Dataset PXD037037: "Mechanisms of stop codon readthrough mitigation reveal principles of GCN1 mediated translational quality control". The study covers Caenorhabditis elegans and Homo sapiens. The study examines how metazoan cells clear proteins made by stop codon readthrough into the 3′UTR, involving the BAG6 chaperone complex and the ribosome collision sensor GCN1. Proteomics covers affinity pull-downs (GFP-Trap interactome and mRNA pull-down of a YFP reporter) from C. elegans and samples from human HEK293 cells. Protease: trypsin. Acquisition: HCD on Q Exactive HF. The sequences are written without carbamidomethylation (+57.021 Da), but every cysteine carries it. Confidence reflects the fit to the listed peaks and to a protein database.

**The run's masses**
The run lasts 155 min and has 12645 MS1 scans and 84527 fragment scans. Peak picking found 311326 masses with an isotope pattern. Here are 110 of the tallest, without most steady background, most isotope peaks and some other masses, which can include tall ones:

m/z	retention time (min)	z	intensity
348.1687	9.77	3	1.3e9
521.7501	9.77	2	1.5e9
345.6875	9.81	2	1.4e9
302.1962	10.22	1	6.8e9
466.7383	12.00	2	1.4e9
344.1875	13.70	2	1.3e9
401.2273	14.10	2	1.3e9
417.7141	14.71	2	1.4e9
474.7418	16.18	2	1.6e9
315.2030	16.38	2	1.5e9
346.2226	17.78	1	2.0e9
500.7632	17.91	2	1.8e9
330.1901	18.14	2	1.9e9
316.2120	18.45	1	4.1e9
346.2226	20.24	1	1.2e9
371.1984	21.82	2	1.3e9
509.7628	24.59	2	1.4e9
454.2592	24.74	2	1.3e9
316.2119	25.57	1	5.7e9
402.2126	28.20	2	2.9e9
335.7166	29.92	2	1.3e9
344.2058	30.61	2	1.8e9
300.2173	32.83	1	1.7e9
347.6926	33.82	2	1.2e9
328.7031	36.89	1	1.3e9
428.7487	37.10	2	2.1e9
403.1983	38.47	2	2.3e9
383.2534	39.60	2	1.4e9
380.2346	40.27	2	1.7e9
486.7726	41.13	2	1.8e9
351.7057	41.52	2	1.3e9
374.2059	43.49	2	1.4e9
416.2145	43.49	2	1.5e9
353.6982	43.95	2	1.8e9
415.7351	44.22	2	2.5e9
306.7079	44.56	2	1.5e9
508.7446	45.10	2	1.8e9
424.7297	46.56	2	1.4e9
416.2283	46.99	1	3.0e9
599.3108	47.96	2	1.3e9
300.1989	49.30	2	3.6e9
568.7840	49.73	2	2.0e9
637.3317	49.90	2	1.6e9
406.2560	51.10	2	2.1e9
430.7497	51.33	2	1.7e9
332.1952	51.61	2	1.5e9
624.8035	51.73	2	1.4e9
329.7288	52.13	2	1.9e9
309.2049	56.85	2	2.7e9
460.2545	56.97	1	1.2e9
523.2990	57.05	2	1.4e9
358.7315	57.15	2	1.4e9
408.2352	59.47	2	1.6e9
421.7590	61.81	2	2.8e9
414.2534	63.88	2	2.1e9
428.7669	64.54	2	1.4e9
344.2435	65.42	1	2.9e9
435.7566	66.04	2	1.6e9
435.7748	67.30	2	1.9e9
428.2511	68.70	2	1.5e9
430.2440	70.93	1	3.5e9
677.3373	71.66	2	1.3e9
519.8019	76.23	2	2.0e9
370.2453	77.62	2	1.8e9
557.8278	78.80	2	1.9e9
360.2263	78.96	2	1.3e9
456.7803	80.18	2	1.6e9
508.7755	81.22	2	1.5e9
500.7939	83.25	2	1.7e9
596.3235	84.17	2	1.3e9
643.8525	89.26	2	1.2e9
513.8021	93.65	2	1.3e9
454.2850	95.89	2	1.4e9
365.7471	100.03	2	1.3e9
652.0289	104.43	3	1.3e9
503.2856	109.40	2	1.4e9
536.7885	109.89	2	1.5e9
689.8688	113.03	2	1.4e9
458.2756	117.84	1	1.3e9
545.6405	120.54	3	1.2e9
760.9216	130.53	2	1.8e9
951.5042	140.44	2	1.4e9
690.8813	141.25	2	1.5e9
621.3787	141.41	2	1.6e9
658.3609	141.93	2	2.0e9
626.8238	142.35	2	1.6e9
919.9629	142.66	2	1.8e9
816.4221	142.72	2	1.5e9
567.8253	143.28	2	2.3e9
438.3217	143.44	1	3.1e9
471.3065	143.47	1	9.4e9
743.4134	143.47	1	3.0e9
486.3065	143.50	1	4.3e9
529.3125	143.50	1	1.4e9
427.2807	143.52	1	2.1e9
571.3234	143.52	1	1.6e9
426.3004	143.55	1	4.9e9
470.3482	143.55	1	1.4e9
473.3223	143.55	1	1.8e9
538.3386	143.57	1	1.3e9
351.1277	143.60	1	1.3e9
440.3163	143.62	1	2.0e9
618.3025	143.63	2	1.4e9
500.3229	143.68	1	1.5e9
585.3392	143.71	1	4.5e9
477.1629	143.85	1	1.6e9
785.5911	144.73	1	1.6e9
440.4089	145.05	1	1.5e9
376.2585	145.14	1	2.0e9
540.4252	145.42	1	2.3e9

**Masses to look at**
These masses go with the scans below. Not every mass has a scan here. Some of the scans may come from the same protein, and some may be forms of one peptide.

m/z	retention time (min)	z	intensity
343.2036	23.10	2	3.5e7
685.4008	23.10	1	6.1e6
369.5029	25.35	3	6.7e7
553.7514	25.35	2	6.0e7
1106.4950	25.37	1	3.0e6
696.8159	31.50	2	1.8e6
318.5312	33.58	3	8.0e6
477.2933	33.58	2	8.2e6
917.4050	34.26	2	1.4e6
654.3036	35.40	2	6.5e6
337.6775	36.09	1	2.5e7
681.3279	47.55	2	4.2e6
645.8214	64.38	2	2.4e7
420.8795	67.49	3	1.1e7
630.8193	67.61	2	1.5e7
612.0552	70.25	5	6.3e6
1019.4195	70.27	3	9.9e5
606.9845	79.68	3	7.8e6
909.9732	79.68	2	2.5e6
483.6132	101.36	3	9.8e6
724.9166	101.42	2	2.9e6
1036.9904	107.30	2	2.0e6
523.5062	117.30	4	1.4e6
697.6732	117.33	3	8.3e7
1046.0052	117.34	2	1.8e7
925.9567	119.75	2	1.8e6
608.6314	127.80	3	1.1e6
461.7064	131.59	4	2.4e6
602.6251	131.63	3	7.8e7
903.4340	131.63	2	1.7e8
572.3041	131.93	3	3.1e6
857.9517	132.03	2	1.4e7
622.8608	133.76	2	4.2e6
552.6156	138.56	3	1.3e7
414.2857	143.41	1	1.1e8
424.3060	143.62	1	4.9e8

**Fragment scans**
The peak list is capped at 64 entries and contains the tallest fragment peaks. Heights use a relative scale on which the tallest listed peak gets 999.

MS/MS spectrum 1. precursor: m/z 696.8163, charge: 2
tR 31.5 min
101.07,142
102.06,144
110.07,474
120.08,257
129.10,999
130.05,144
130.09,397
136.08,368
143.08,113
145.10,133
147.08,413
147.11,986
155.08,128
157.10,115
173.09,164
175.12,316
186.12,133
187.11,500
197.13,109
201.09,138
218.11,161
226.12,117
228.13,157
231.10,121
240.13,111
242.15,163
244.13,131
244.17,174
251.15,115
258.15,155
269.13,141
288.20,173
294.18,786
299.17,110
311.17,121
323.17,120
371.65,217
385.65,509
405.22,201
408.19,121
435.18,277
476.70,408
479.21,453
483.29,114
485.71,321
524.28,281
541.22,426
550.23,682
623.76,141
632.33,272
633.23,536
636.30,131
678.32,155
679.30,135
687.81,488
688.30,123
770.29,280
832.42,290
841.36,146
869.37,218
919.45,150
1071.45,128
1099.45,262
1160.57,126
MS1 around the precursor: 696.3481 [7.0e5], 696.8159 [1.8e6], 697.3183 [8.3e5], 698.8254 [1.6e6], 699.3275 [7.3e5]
Matched peaks: none made
Match: no reliable match

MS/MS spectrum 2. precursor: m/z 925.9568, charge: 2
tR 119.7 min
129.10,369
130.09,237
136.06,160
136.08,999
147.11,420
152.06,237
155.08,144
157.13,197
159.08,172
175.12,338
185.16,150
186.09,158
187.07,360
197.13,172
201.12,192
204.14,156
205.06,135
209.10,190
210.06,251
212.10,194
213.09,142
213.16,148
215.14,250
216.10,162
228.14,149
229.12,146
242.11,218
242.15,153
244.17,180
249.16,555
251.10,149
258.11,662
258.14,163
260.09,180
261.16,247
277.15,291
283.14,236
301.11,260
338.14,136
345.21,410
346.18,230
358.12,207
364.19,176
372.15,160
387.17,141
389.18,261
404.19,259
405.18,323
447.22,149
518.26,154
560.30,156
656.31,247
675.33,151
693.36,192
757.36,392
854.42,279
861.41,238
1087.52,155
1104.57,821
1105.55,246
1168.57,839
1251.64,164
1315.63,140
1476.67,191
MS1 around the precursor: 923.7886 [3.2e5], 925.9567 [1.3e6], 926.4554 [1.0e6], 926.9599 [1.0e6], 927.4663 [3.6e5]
Matched peaks: y1 +K (147.11), y5 (656.31), y6 +T (757.36), y10 (1168.57), y11 +F (1315.63), b2 +LY (277.15), b3 +S (364.19), y1-H2O (129.10), y1-NH3 (130.09), y2-NH3 (258.14), y3-NH3 (405.18), y6-CH4SO (693.36), y10-CH4SO (1104.57), y11-CH4SO (1251.64), b3-H2O (346.18), b5-H2O (518.26), a2 (249.16), imm. Y (136.08)
Match: LYSATFPNTVTSFM[Oxidation]QK
Match probability: 90%
Source protein: ATP-dependent RNA helicase cgh-1 (cgh-1, Q95YF3)

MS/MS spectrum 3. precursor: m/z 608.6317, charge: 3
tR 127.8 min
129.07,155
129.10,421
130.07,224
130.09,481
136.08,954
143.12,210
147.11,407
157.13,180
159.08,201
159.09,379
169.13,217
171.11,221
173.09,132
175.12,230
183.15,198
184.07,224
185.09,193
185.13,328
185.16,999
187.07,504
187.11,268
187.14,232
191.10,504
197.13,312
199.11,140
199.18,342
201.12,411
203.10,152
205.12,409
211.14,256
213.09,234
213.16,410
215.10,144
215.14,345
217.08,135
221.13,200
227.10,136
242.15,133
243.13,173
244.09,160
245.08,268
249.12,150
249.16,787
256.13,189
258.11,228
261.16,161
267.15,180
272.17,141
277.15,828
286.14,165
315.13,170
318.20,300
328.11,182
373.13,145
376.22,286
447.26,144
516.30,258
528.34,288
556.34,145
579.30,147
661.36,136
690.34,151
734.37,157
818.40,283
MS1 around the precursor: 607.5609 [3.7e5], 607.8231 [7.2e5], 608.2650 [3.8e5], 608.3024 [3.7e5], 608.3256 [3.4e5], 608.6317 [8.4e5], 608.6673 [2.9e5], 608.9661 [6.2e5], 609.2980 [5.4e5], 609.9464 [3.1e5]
Matched peaks: y2 +TA (191.10), b2 +LY (277.15), b3 +V (376.22), b4 +A (447.26), b6 +DQ (690.34), b7 +Q (818.40), y2-H2O (173.09), a2 (249.16), int. DAA (258.11), int. ADQ (315.13), int. DAAD (373.13), imm. Y (136.08)
Match: LYVADQQLVDAADETTA at M+1
Match probability: 80%
Source protein: ATP-dependent RNA helicase cgh-1 (cgh-1, Q95YF3), if the peptide is right

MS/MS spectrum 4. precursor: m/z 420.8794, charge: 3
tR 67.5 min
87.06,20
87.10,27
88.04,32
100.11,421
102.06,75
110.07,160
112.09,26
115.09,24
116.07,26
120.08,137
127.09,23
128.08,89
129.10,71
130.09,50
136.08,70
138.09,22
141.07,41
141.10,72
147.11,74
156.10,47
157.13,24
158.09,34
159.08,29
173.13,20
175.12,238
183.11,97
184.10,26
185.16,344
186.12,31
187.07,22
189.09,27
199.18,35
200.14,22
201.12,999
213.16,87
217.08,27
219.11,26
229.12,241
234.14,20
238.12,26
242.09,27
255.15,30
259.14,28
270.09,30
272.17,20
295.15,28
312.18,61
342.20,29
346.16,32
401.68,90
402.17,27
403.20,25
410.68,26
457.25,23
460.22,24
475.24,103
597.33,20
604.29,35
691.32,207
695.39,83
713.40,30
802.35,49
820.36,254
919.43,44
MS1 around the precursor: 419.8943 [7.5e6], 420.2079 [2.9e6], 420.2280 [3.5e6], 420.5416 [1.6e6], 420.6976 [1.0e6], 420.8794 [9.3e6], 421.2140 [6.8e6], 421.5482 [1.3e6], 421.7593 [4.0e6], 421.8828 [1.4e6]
Matched peaks: y1 +R (175.12), y2 +H (312.18), y3 +Y (475.24), y3++ (238.12), y4 +E (604.29), y5 +S (691.32), y5++ (346.16), y6 +E (820.36), y6++ (410.68), y7 +V (919.43), y7++ (460.22), b2 +DL (229.12), b3 +L (342.20), y1-NH3 (158.09), y2-NH3 (295.15), y6-H2O (802.35), y6-H2O++ (401.68), y6-NH3++ (402.17), a1 (88.04), a2 (201.12), int. LV-CO (185.16), int. ES-CO (189.09), int. LV (213.16), int. ES (217.08), imm. E (102.06), imm. H (110.07), imm. R-NH3 (112.09), imm. Y (136.08)
Match: DLLVESEYHR
Match probability: 99%
Source protein: glucuronosyltransferase (ugt-41, O16922)

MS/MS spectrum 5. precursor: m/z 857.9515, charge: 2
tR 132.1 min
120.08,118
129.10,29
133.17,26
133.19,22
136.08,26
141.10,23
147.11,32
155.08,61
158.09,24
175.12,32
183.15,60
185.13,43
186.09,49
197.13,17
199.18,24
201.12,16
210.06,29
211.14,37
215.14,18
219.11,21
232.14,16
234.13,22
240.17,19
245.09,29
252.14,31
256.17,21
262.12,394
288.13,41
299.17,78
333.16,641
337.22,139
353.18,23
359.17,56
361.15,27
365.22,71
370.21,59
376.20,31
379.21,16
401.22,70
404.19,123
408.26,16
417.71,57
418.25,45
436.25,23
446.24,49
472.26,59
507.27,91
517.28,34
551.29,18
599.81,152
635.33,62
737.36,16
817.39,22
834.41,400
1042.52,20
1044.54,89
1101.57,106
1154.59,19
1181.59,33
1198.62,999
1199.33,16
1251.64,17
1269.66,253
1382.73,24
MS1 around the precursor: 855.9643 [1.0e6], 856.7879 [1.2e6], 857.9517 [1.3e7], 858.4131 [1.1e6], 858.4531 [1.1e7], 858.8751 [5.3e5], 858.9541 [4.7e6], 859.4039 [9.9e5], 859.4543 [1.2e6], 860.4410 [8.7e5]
Matched peaks: y1 +R (175.12), y2 +G (232.14), y3 +F (379.21), y5 +GA (507.27), y7 +TE (737.36), y8 +P (834.41), y8++ (417.71), y10 +PI (1044.54), y11 +G (1101.57), y11++ (551.29), y12 +P (1198.62), y12++ (599.81), y13 +A (1269.66), y13++ (635.33), b2 +FN (262.12), b3 +A (333.16), b4 +I (446.24), b5 +A (517.28), y1-NH3 (158.09), y8-NH3 (817.39), y12-NH3 (1181.59), y13-H2O (1251.64), b2-NH3 (245.09), a2 (234.13), int. PG (155.08), int. PI-CO (183.15), int. AI (185.13), int. NA (186.09), int. PI (211.14), int. AF (219.11), int. PGP (252.14), int. AIA (256.17), int. NAI (299.17), int. PGPI (365.22), int. NAIA (370.21), imm. F (120.08)
Match: FNAIAPGPIPTEGAFGR
Match probability: 99%
Source protein: Uncharacterized oxidoreductase F53C11.3 (decr-1.1, Q93761)

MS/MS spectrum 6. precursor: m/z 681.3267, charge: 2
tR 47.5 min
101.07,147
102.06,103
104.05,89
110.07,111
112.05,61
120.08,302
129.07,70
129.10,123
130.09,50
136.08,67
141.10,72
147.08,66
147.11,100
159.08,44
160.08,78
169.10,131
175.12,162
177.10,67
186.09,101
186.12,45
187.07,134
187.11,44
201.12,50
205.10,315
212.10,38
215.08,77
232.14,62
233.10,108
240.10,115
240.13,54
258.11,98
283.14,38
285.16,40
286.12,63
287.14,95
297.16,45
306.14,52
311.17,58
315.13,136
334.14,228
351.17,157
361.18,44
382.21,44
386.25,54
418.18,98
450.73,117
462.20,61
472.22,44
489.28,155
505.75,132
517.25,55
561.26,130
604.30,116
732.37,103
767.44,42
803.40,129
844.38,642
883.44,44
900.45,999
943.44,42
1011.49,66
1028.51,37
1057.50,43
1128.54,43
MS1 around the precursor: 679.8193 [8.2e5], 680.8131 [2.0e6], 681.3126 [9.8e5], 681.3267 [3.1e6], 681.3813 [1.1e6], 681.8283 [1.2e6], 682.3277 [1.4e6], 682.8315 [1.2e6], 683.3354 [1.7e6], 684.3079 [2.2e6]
Matched peaks: y1 +R (175.12), y4 +SNL (489.28), y5 +D (604.30), y6 +Q (732.37), y7 +A (803.40), y8 +P (900.45), y8++ (450.73), y9 +Q (1028.51), b2 +FG (205.10), b3 +E (334.14), b4 +Q (462.20), y8-NH3 (883.44), y9-NH3 (1011.49), y9-H2O++ (505.75), a2 (177.10), a3 (306.14), int. PA-CO (141.10), int. GE-CO (159.08), int. PA (169.10), int. GE (187.07), int. EQ-H2O (240.10), int. EQ (258.11), int. QPA (297.16), int. GEQ (315.13), imm. Q (101.07), imm. E (102.06), imm. F (120.08)
Match: FGEQPAQDSNLR
Match probability: 99%
Source protein: glucuronosyltransferase (ugt-41, O16922)
Probable second peptide in the scan: MTANVPADAEEGR/2 at m/z 680.81, with y2 (232.14), b2 (233.10), y3 (361.18), b4 (418.18), b5 (517.25), y5 (561.26), y8 (844.38)

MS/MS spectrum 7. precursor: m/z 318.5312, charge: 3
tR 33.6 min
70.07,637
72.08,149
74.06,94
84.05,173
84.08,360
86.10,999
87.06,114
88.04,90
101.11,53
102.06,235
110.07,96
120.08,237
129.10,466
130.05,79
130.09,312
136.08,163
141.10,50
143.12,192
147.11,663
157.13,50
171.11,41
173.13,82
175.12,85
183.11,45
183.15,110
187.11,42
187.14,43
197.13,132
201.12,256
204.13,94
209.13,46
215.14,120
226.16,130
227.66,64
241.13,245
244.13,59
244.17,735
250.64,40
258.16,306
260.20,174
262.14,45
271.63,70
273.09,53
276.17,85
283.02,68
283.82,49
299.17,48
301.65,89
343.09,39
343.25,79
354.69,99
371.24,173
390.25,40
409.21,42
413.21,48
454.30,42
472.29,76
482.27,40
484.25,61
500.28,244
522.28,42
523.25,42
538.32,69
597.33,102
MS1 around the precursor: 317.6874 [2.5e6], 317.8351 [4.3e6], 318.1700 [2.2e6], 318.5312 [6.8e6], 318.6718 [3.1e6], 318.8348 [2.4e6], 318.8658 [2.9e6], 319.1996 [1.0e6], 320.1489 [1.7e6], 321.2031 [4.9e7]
Matched peaks: y1 +K (147.11), y1++ (74.06), y2 +P (244.17), y4 +PI (454.30), y4++ (227.66), b2 +TR (258.16), b3 +I (371.24), b4 +E (500.28), b4++ (250.64), b5 +P (597.33), b5++ (299.17), y1-H2O (129.10), y1-NH3 (130.09), y2-H2O (226.16), b2-NH3 (241.13), b4-H2O (482.27), a3 (343.25), a4 (472.29), imm. P (70.07), imm. E-H2O (84.05), imm. K-NH3 (84.08), imm. L/I (86.10), imm. K (101.11), imm. E (102.06)
Match: TRIEPIPK
Match probability: 99%
Source protein: ATP-dependent RNA helicase cgh-1 (cgh-1, Q95YF3)

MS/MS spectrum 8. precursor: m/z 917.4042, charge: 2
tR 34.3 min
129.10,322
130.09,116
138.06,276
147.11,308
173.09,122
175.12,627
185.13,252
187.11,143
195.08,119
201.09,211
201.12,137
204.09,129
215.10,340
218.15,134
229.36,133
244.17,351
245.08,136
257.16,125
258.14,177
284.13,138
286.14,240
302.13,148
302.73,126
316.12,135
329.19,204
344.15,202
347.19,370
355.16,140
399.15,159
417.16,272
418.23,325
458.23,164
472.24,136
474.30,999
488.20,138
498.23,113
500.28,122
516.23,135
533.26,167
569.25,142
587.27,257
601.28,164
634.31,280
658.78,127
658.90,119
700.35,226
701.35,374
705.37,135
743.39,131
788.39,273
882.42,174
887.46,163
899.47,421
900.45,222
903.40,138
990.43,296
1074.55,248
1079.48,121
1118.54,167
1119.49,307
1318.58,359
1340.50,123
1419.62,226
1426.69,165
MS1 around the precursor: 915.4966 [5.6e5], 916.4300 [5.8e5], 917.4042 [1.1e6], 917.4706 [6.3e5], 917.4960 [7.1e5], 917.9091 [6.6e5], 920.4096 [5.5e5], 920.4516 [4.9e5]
Matched peaks: y1 +K (147.11), y3 +AE (347.19), y6 +PQE (701.35), y7 +S (788.39), y8 +D (903.40), y9 +S (990.43), y10 +E (1119.49), y12 +AQ (1318.58), y13 +T (1419.62), b2 +VD (215.10), b3 +A (286.14), b5 +ET (516.23), b6 +A (587.27), y1-H2O (129.10), y1-NH3 (130.09), y3-H2O (329.19), y4-H2O (458.23), b6-H2O (569.25), a2 (187.11), a3 (258.14), int. AET-H2O (284.13), int. AET (302.13), int. DAE (316.12), int. PQE (355.16), int. DAET (417.16)
Match: VDAETAQESDSPQEAEK
Match probability: 99%
Source protein: SAP domain-containing protein (acin-1, P91156)

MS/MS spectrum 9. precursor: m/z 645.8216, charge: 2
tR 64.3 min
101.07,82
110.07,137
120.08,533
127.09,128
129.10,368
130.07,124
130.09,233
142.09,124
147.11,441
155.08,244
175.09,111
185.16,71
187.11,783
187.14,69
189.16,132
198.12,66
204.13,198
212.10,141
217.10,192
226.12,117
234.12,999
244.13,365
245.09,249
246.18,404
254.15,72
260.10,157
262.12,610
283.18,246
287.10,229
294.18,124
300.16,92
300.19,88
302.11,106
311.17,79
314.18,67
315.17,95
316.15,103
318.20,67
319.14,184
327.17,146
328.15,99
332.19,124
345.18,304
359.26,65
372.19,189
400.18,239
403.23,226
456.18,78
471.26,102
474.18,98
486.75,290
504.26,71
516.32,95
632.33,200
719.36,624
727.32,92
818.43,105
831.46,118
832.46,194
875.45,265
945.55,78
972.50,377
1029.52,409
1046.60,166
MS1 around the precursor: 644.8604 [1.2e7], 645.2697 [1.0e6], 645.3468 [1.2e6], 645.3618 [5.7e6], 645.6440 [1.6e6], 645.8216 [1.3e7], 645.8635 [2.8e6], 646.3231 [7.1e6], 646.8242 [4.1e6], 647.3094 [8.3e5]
Matched peaks: y1 +K (147.11), y2 +V (246.18), y4 +EE (504.26), y6 +GA (632.33), y7 +S (719.36), y8 +V (818.43), y9 +G (875.45), y10 +P (972.50), y10++ (486.75), y11 +G (1029.52), b2 +NF (262.12), b3 +G (319.14), y1-H2O (129.10), y1-NH3 (130.09), b2-NH3 (245.09), b3-NH3 (302.11), a2 (234.12), int. GP-CO (127.09), int. GP (155.08), int. VS (187.11), int. GPG (212.10), int. GVS-H2O (226.12), int. GVS (244.13), int. PGV (254.15), int. GPGV (311.17), int. VSGA (315.17), imm. F (120.08)
Match: NFGPGVSGAEEVK
Match probability: 99%
Source protein: Neuferricin homolog (tag-131, Q9XXA7)

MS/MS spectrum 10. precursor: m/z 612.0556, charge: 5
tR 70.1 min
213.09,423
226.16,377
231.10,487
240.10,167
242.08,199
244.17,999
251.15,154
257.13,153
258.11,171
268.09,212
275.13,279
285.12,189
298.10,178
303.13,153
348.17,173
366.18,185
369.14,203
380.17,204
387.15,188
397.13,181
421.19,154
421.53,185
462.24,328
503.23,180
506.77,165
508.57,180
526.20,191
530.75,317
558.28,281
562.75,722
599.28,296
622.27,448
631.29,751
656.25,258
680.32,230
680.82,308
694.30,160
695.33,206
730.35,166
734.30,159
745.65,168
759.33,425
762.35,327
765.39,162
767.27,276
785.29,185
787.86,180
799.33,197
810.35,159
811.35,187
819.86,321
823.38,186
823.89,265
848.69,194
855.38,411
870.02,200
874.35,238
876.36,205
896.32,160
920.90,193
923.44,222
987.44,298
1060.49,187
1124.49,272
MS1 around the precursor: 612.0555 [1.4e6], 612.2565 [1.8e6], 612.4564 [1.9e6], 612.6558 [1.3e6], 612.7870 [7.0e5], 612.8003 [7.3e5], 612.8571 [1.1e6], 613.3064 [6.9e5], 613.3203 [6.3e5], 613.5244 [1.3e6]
Matched peaks: y2 +PK (244.17), y4 +AM[Oxidation] (462.24), y5 +C (622.27), y6 +H (759.33), y6++ (380.17), y7 +D (874.35), y8 +L (987.44), y9 +H (1124.49), y9++ (562.75), y10++ +H (631.29), y10+++ (421.19), y11++ +V (680.82), y12++ +Y (762.35), y12+++ (508.57), y13++ +D (819.86), y14++ +A (855.38), y15++ +M (920.90), y18+++ +HQE (745.65), b3 +SNT (303.13), b13++ (767.27), y2-H2O (226.16), y6-CH4SO (695.33), y6-CH4SO++ (348.17), y8-CH4SO (923.44), y9-CH4SO++ (530.75), y10-CH4SO++ (599.28), y12-CH4SO++ (730.35), y13-CH4SO++ (787.86), y13-NH3++ (811.35), y14-CH4SO++ (823.38), b3-H2O (285.12), int. TE-H2O (213.09), int. TE (231.10), int. HL (251.15), int. HH (275.13), int. CH (298.10), int. HLD (366.18), int. HHLD (503.23), y10+++ isotope (421.53), y14-CH4SO++ isotope (823.89)
Match: SNTEETCHQEMADYVHHLDHCAM[Oxidation]PK
Match probability: 99%
Source protein: Cytochrome b-c1 complex subunit 6 (CELE_T27E9.2, O45864)

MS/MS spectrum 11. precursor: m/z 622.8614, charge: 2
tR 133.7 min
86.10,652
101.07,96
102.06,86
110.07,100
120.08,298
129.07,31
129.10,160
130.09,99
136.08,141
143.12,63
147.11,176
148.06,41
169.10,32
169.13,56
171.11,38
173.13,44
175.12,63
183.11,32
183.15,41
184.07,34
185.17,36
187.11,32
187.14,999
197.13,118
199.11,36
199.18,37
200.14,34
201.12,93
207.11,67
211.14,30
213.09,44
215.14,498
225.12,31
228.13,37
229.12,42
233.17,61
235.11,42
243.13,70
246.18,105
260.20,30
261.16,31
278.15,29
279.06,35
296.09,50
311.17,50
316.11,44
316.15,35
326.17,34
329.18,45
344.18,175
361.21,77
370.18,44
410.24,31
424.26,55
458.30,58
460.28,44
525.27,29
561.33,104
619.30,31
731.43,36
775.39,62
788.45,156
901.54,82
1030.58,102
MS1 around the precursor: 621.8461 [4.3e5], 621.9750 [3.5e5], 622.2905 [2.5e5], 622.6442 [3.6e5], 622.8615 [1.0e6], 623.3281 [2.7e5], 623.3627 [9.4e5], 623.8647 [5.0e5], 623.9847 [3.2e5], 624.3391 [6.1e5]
Matched peaks: y1 +K (147.11), y2 +V (246.18), y3 +D (361.21), y4 +V (460.28), y5 +T (561.33), y7 +GI (731.43), y8 +G (788.45), y9 +I (901.54), y10 +E (1030.58), b2 +TI (215.14), b3 +E (344.18), y1-H2O (129.10), y1-NH3 (130.09), b2-H2O (197.13), b3-H2O (326.17), a2 (187.14), int. IG-CO (143.12), int. IG (171.11), int. TV-CO (173.13), int. TV-H2O (183.11), int. TV (201.12), int. IE-H2O (225.12), int. IGG (228.13), int. IE (243.13), int. TVD (316.15), int. GGIT (329.18), imm. L/I (86.10), imm. E (102.06)
Match: TIEIGGITVDVK
Match probability: 99%
Source protein: glucuronosyltransferase (ugt-41, O16922)

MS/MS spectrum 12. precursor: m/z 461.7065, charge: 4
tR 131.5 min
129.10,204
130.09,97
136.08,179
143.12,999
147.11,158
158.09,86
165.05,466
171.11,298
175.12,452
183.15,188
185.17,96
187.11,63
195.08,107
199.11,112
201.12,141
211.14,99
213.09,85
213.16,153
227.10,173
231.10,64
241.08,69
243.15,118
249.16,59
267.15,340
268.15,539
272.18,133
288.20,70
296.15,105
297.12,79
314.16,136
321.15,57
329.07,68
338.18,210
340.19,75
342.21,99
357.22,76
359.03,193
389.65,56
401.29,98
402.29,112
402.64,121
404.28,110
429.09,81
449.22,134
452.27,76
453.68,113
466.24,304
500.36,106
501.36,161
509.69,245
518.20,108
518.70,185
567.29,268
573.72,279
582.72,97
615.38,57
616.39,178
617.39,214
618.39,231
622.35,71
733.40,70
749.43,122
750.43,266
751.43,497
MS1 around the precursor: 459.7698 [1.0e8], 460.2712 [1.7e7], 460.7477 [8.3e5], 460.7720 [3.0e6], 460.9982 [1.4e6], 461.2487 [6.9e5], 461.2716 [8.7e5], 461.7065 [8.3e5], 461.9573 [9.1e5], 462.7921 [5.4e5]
Matched peaks: y1 +R (175.12), y2 +Y (338.18), y3 +Q (466.24), y4 +T (567.29), y1-NH3 (158.09), y2-NH3 (321.15), y3-NH3 (449.22), b2-H2O (241.08), a2 (231.10), imm. Y (136.08)
Match: EEPLEADVDQLTQYR and a calcium ion in place of two protons (+37.947 Da), position not fixed by the fragments
Match probability: 40%
Source protein: Cytochrome b-c1 complex subunit 6 (CELE_T27E9.2, O45864), if the peptide is right

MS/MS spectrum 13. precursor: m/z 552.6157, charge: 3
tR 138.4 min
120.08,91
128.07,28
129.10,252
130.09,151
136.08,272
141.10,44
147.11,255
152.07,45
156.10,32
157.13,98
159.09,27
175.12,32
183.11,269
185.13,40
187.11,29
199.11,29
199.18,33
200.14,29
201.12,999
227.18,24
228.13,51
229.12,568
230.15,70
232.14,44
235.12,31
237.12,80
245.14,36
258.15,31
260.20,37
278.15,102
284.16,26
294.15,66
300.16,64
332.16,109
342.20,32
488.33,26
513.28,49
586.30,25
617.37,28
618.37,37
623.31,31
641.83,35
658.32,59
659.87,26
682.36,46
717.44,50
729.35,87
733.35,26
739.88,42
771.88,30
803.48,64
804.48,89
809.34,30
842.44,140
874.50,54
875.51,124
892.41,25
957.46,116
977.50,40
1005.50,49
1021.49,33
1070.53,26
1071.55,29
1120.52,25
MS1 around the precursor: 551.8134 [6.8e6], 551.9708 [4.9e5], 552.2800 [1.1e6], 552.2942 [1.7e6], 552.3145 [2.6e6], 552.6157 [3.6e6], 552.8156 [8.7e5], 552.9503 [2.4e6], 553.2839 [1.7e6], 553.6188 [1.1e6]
Matched peaks: none made
Match: unknown

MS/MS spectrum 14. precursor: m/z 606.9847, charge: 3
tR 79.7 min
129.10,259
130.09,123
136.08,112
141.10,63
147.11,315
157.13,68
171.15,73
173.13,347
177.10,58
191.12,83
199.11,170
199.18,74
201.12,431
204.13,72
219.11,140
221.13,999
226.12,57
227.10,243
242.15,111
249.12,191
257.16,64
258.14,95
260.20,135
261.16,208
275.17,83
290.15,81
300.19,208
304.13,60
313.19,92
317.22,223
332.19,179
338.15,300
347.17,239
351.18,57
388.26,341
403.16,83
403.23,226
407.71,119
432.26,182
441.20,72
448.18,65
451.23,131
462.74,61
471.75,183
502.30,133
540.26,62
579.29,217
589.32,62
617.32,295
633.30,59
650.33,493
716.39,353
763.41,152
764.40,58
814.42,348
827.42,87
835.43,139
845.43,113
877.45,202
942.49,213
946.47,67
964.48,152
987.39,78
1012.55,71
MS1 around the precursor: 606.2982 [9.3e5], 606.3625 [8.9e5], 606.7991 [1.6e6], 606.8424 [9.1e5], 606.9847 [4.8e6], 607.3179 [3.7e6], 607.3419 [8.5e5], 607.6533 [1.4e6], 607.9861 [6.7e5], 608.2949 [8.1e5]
Matched peaks: y1 +K (147.11), y2 +G (204.13), y3 +G (261.16), y4 +A (332.19), y5 +A (403.23), y6 +V (502.30), y7 +D (617.32), y8 +V (716.39), y9 +E (845.43), y10 +P (942.49), y10++ (471.75), b3 +AEH (338.15), b4 +I (451.23), b4++ (226.12), b5 +Q (579.29), b5++ (290.15), b6 +A (650.33), b7 +I (763.41), b8 +N (877.45), y1-H2O (129.10), y1-NH3 (130.09), y9-H2O (827.42), y10-H2O++ (462.74), b6-NH3 (633.30), int. VAA (242.15), int. IQA (313.19), int. PEVD (441.20)
Match: AEHIQAINPEVDVAAGGK
Match probability: 99%
Source protein: Neuferricin homolog (tag-131, Q9XXA7)

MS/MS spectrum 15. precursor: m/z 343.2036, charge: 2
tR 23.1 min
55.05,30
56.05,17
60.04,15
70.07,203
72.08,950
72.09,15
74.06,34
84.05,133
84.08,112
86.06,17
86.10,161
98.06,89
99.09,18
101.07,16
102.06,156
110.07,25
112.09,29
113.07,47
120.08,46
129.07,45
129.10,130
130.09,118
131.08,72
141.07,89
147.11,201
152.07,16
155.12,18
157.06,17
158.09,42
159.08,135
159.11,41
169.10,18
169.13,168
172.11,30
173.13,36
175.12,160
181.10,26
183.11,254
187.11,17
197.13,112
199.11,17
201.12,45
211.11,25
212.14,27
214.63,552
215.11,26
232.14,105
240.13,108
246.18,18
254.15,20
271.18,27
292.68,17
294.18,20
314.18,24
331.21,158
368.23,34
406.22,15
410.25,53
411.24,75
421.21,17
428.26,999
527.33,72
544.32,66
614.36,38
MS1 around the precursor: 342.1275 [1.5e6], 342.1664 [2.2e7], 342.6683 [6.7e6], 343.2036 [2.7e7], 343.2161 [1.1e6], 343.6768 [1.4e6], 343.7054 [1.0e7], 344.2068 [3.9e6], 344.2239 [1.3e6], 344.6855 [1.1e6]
Matched peaks: y1 +R (175.12), y2 +G (232.14), y3 +V (331.21), y4 +P (428.26), y4++ (214.63), y5 +V (527.33), y6 +S (614.36), b2 +AS (159.08), y1-NH3 (158.09), y2-NH3 (215.11), y3-NH3 (314.18), y4-H2O (410.25), y4-NH3 (411.24), b2-H2O (141.07), b3-H2O (240.13), a2 (131.08), int. SV-CO (159.11), int. SV-H2O (169.10), int. VP-CO (169.13), int. SV (187.11), int. VP (197.13), int. PVG (254.15), imm. S (60.04), imm. P (70.07), imm. V (72.08), imm. R-NH3 (112.09)
Match: ASVPVGR
Match probability: 98%
Source protein: Uncharacterized oxidoreductase F53C11.3 (decr-1.1, Q93761)

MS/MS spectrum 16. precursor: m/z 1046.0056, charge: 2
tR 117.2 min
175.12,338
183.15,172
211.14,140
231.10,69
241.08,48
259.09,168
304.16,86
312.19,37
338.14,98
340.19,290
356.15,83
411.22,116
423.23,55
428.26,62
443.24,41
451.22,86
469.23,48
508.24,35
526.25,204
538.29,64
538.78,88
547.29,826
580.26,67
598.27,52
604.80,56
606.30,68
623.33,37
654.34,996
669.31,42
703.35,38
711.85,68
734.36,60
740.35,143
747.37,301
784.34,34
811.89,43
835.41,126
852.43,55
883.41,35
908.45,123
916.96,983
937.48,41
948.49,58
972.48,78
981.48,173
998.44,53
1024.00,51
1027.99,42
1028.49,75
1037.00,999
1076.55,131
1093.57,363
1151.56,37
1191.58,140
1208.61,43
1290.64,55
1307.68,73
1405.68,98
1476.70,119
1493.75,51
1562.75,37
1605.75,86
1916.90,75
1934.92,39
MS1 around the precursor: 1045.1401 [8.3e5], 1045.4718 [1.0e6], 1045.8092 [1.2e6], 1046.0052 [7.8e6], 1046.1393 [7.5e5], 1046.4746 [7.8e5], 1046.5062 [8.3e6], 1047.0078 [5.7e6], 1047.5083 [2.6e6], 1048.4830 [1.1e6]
Matched peaks: y1 +R (175.12), y2 +E (304.16), y4 +YR (623.33), y6 +TQ (852.43), y8 +QL (1093.57), y8++ (547.29), y9 +D (1208.61), y9++ (604.80), y10 +V (1307.68), y10++ (654.34), y11++ +D (711.85), y12 +A (1493.75), y12++ (747.37), y13++ +E (811.89), y15++ +PL (916.96), y16++ +E (981.48), b2 +EE (259.09), b3 +P (356.15), b4 +L (469.23), b5 +E (598.27), b6 +A (669.31), b7 +D (784.34), b8 +V (883.41), b9 +D (998.44), b16 (1916.90), y3-NH3 (443.24), y4-NH3 (606.30), y5-NH3 (734.36), y6-NH3 (835.41), y7-NH3 (948.49), y8-NH3 (1076.55), y8-H2O++ (538.29), y8-NH3++ (538.78), y9-NH3 (1191.58), y10-NH3 (1290.64), y11-NH3 (1405.68), y11-NH3++ (703.35), y12-NH3 (1476.70), y13-NH3 (1605.75), y15-NH3++ (908.45), y16-H2O++ (972.48), b2-H2O (241.08), b3-H2O (338.14), b4-H2O (451.22), b5-H2O (580.26), a2 (231.10), prec-H2O++ (1037.00), int. PL-CO (183.15), int. PL (211.14), int. EPL (340.19), int. PLEA (411.22), int. PLEAD (526.25)
Match: EEPLEADVDQLTQYRER
Match probability: 99%
Source protein: Cytochrome b-c1 complex subunit 6 (CELE_T27E9.2, O45864)

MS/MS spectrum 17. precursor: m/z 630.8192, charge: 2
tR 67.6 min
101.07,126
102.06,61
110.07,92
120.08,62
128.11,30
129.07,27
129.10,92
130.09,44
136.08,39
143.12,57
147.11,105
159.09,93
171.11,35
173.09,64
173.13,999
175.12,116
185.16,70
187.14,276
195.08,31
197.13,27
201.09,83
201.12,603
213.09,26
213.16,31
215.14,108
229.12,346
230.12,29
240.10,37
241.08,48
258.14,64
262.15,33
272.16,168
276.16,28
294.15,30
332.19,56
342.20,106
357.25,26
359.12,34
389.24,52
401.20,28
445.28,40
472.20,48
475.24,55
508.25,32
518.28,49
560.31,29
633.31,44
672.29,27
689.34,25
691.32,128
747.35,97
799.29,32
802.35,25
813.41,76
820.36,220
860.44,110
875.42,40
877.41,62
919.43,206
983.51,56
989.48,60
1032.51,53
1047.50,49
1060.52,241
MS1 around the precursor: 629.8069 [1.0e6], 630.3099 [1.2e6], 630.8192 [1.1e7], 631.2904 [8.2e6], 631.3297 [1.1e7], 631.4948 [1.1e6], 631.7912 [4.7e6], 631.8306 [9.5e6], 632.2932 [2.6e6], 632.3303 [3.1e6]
The same neutral mass as scan 4, at another charge and at about the same time. The peaks in common include that scan's b2, b3, y1, y3, y5, y6 and y7.
Matched peaks: y1 +R (175.12), y3 +YH (475.24), y5 +SE (691.32), y6 +E (820.36), y7 +V (919.43), y8 +L (1032.51), b2 +DL (229.12), b3 +L (342.20), y6-H2O (802.35), y8-NH3++ (508.25), a2 (201.12), imm. E (102.06), imm. H (110.07), imm. Y (136.08)
Match: DLLVESEYHR
Match probability: 98%
Source protein: glucuronosyltransferase (ugt-41, O16922)
Probable second peptide in the scan: QEEWEDLGQK/2 at m/z 631.29, with y1 (147.11), y3 (332.19), y4 (445.28), y6 (689.34), y7 (875.42)

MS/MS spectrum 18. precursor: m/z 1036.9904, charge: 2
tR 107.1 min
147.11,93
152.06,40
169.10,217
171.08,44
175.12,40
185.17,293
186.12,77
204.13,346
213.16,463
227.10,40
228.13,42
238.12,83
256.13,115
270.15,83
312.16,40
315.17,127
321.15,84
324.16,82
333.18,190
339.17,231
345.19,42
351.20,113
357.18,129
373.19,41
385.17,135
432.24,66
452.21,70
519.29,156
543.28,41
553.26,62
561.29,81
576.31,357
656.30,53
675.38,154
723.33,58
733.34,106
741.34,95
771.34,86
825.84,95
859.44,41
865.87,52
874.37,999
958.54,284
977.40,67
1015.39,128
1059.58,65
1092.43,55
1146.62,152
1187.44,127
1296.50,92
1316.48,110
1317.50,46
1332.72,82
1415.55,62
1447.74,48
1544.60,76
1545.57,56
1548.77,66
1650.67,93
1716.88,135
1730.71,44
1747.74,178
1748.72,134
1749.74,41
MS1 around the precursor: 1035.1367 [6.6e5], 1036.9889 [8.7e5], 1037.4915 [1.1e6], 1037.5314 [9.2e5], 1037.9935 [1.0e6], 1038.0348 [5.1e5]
Matched peaks: y1 +K (147.11), y2 +G (204.13), y3 +E (333.18), y4 +V (432.24), y5 +E (561.29), y7 +GD (733.34), y9 +ED (977.40), y10 +D (1092.43), y15 (1650.67), y15++ (825.84), y16 +P (1747.74), y16++ (874.37), b2 +VI (213.16), y2-H2O (186.12), y3-H2O (315.17), y5-H2O (543.28), y16-NH3 (1730.71), y16-NH3++ (865.87), a2 (185.17), int. PE (227.10), int. PPE (324.16), int. PPEQ (452.21), int. PPEQGF (656.30)
Match: VIIPPEQGFDEDGDEVEGK
Match probability: 99%
Source protein: peptidylprolyl isomerase (fkb-3, O16309)

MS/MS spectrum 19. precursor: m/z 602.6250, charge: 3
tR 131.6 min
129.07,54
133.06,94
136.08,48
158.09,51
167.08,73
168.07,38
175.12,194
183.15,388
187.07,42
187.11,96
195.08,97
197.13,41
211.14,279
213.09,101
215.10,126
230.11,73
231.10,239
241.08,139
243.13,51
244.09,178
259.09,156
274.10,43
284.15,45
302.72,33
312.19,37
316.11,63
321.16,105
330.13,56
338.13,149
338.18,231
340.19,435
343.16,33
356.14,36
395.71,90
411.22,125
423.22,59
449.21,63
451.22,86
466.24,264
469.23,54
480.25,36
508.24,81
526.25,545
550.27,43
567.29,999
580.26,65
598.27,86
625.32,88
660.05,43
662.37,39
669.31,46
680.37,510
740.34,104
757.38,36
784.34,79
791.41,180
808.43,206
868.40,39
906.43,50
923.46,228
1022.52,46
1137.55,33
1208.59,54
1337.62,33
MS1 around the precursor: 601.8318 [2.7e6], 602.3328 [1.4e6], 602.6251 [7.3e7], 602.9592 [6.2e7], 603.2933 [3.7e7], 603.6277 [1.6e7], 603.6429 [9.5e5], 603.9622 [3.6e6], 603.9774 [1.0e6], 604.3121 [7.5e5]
Against scan 16, the neutral mass is about 285.14 Da lighter. Shared peaks include that scan's b2, b3, b4, b5, b6, b7 and y1. Shifted by that mass: that scan's y4 to 338.18 (y2 here), y6 to 567.29 (y4 here), y8 to 808.43 (y6 here), y9 to 923.46 (y7 here), y10 to 1022.52 (y8 here).
Matched peaks: y1 +R (175.12), y2 +Y (338.18), y3 +Q (466.24), y4 +T (567.29), y4++ (284.15), y5 +L (680.37), y6 +Q (808.43), y7 +D (923.46), y8 +V (1022.52), y9 +D (1137.55), y10 +A (1208.59), b2 +EE (259.09), b3 +P (356.14), b4 +L (469.23), b5 +E (598.27), b6 +A (669.31), b7 +D (784.34), y1-NH3 (158.09), y2-NH3 (321.16), y3-NH3 (449.21), y4-NH3 (550.27), y5-H2O (662.37), y6-NH3 (791.41), y6-H2O++ (395.71), y7-NH3 (906.43), b2-H2O (241.08), b3-H2O (338.13), b4-H2O (451.22), b5-H2O (580.26), a2 (231.10), int. PL-CO (183.15), int. AD (187.07), int. DV-CO (187.11), int. PL (211.14), int. DV (215.10), int. TQ (230.11), int. LE (243.13), int. DQ (244.09), int. EAD (316.11), int. DVD (330.13), int. EPL (340.19), int. VDQ (343.16), int. PLEA (411.22), int. PLEAD (526.25), int. PLEADV (625.32), imm. Y (136.08)
Match: EEPLEADVDQLTQYR
Match probability: 99%
Source protein: Cytochrome b-c1 complex subunit 6 (CELE_T27E9.2, O45864)

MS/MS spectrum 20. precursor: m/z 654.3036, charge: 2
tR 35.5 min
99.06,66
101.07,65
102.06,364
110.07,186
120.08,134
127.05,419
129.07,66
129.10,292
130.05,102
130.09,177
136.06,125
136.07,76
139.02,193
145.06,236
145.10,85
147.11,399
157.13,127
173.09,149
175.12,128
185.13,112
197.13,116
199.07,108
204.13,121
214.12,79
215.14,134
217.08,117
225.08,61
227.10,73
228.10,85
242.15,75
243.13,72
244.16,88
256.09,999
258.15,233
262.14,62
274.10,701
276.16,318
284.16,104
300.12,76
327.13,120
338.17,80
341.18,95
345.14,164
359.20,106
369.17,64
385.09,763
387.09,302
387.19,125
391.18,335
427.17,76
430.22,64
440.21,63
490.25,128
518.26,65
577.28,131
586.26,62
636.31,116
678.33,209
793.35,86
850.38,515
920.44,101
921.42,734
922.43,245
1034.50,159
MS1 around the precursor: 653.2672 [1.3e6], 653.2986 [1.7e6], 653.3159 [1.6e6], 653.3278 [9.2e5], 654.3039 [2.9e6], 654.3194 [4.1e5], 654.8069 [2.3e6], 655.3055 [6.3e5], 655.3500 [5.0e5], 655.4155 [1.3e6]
Matched peaks: y1 +K (147.11), y2 +E (276.16), y3 +D (391.18), y4 +V (490.25), y5 +S (577.28), y6 +T (678.33), y8 +GD (850.38), y9 +A (921.42), y10 +I (1034.50), b2 +GS (145.06), b3 +E (274.10), b4 +I (387.19), y1-H2O (129.10), y1-NH3 (130.09), y2-H2O (258.15), b2-H2O (127.05), b3-H2O (256.09), b4-H2O (369.17), a4 (359.20), int. AG-CO (101.07), int. AG (129.07), int. IA-CO (157.13), int. IA (185.13), int. SE-H2O (199.07), int. EI-CO (215.14), int. SE (217.08), int. IAG (242.15), int. EI (243.13), int. AGDT (345.14), imm. E (102.06)
Match: GSEIAGDTSVDEK
Match probability: 99%
Source protein: Probable serine--tRNA ligase, cytoplasmic (sars-1, Q18678)

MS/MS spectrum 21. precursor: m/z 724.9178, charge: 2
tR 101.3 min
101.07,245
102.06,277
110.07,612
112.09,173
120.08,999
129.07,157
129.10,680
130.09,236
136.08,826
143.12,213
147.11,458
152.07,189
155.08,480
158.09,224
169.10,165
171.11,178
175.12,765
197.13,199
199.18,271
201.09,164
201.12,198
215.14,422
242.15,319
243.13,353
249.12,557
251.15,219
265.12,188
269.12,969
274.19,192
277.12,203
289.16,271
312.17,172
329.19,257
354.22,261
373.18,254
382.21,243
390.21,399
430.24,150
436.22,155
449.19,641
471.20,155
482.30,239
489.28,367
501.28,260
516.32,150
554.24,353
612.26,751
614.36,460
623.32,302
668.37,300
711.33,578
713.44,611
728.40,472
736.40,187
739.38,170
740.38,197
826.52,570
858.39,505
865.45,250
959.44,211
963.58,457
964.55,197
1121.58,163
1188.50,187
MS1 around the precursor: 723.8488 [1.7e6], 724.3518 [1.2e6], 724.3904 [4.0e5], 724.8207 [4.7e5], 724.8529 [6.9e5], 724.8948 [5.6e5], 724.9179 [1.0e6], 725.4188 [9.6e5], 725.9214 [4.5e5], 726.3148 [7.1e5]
Matched peaks: y1 +R (175.12), y3 +PG (329.19), y4 +T (430.24), y5 +A (501.28), y6 +I (614.36), y7 +V (713.44), y8 +L (826.52), y9 +H (963.58), y9++ (482.30), y13++ (668.37), b6 (623.32), b7 +L (736.40), y1-NH3 (158.09), y3-NH3 (312.17), a2 (201.12), imm. H (110.07), imm. R-NH3 (112.09)
Match: LN[Deamidated]GTVHLVIATPGR
Match probability: 98%
Source protein: ATP-dependent RNA helicase cgh-1 (cgh-1, Q95YF3)

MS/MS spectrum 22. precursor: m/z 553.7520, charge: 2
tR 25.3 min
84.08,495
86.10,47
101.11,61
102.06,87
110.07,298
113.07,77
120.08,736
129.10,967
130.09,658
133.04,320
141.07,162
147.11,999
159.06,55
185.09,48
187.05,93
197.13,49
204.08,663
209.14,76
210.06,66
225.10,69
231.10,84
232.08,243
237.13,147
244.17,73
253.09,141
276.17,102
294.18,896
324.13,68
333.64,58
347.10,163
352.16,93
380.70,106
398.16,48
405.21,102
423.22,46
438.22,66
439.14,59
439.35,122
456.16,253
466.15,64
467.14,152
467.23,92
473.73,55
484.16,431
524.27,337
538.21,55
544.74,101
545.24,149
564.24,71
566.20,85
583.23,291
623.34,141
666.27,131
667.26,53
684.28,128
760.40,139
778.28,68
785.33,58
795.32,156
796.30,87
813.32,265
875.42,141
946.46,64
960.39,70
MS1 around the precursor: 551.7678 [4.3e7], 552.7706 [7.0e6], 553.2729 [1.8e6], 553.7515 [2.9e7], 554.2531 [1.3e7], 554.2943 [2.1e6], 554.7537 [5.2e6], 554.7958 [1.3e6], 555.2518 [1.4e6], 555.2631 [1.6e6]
Matched peaks: y1 +K (147.11), y2 +F (294.18), y4 +TE (524.27), y5 +V (623.34), y6 +H (760.40), y6++ (380.70), y7 +D (875.42), y7++ (438.22), y8 +A (946.46), y8++ (473.73), b2 +CA (232.08), b3 +D (347.10), b4 +H (484.16), b5 +V (583.23), b6 +T (684.28), b7 +E (813.32), b8 +F (960.39), y1-H2O (129.10), y1-NH3 (130.09), y2-H2O (276.17), y3-H2O (405.21), b4-H2O (466.15), b6-H2O (666.27), b6-H2O++ (333.64), b7-H2O (795.32), b7-H2O++ (398.16), a1 (133.04), a2 (204.08), a4 (456.16), prec-H2O++ (544.74), prec-NH3++ (545.24), int. HV-CO (209.14), int. DH-CO (225.10), int. TE (231.10), int. HV (237.13), int. DH (253.09), int. ADH (324.13), int. DHV (352.16), int. HVTE (467.23), imm. K-NH3 (84.08), imm. K (101.11), imm. E (102.06), imm. H (110.07), imm. F (120.08)
Match: CADHVTEFK
Match probability: 99%
Source protein: Cytochrome b-c1 complex subunit 6 (CELE_T27E9.2, O45864)

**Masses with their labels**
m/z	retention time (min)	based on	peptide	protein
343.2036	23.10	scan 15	ASVPVGR	decr-1.1
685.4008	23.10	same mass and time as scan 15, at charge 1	ASVPVGR	decr-1.1
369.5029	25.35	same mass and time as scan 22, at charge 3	CADHVTEFK	Cytochrome b-c1 complex subunit 6 (O45864)
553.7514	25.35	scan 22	CADHVTEFK	Cytochrome b-c1 complex subunit 6 (O45864)
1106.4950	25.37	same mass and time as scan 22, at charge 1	CADHVTEFK	Cytochrome b-c1 complex subunit 6 (O45864)
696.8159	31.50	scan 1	unlabelled	-
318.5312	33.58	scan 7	TRIEPIPK	cgh-1
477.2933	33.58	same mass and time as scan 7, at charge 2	TRIEPIPK	cgh-1
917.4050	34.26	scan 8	VDAETAQESDSPQEAEK	acin-1
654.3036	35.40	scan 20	GSEIAGDTSVDEK	sars-1
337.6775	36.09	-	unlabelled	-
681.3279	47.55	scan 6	FGEQPAQDSNLR	ugt-41
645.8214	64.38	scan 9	NFGPGVSGAEEVK	tag-131
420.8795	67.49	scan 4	DLLVESEYHR	ugt-41
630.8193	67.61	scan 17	DLLVESEYHR	ugt-41
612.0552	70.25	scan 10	SNTEETCHQEMADYVHHLDHCAM[Oxidation]PK	Cytochrome b-c1 complex subunit 6 (O45864)
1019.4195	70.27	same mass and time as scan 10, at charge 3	SNTEETCHQEMADYVHHLDHCAM[Oxidation]PK	Cytochrome b-c1 complex subunit 6 (O45864)
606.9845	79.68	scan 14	AEHIQAINPEVDVAAGGK	tag-131
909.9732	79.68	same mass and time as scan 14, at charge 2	AEHIQAINPEVDVAAGGK	tag-131
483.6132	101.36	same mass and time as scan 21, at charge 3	LN[Deamidated]GTVHLVIATPGR	cgh-1
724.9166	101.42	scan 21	LN[Deamidated]GTVHLVIATPGR	cgh-1
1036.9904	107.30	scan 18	VIIPPEQGFDEDGDEVEGK	fkb-3
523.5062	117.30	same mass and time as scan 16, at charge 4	EEPLEADVDQLTQYRER	Cytochrome b-c1 complex subunit 6 (O45864)
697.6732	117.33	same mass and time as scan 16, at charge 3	EEPLEADVDQLTQYRER	Cytochrome b-c1 complex subunit 6 (O45864)
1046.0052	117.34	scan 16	EEPLEADVDQLTQYRER	Cytochrome b-c1 complex subunit 6 (O45864)
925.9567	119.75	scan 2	LYSATFPNTVTSFM[Oxidation]QK	cgh-1
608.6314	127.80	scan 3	LYVADQQLVDAADETTA at M+1 (uncertain)	cgh-1, if the peptide is right
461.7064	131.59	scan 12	EEPLEADVDQLTQYR plus a calcium ion in place of two protons (+37.947 Da), site not determined (only a guess)	Cytochrome b-c1 complex subunit 6 (O45864), if the peptide is right
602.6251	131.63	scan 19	EEPLEADVDQLTQYR	Cytochrome b-c1 complex subunit 6 (O45864)
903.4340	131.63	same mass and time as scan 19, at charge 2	EEPLEADVDQLTQYR	Cytochrome b-c1 complex subunit 6 (O45864)
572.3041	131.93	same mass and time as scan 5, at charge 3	FNAIAPGPIPTEGAFGR	decr-1.1
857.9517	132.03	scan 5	FNAIAPGPIPTEGAFGR	decr-1.1
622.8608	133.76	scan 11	TIEIGGITVDVK	ugt-41
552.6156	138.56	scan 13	unlabelled	-
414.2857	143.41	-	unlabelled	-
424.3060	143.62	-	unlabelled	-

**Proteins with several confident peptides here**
- Scans 2, 7 and 21: 3 peptides of ATP-dependent RNA helicase cgh-1 (cgh-1, Q95YF3). These scans cover residues 158-171, 221-236 and 401-408 of its 430 residues. Scan 3 may belong here too.
- Scans 4, 6, 11 and 17: 3 peptides of glucuronosyltransferase (ugt-41, O16922). These scans cover residues 236-245, 267-278 and 471-482 of its 527 residues.
- Scans 5 and 15: 2 peptides of Uncharacterized oxidoreductase F53C11.3 (decr-1.1, Q93761). These scans cover residues 203-219 and 234-240 of its 313 residues.
- Scans 9 and 14: 2 peptides of Neuferricin homolog (tag-131, Q9XXA7). These scans cover residues 81-98 and 284-296 of its 326 residues.
- Scans 10, 16, 19 and 22: 4 peptides of Cytochrome b-c1 complex subunit 6 (CELE_T27E9.2, O45864). These scans cover residues 6-31 and 45-69 of its 75 residues. Scan 12 may belong here too.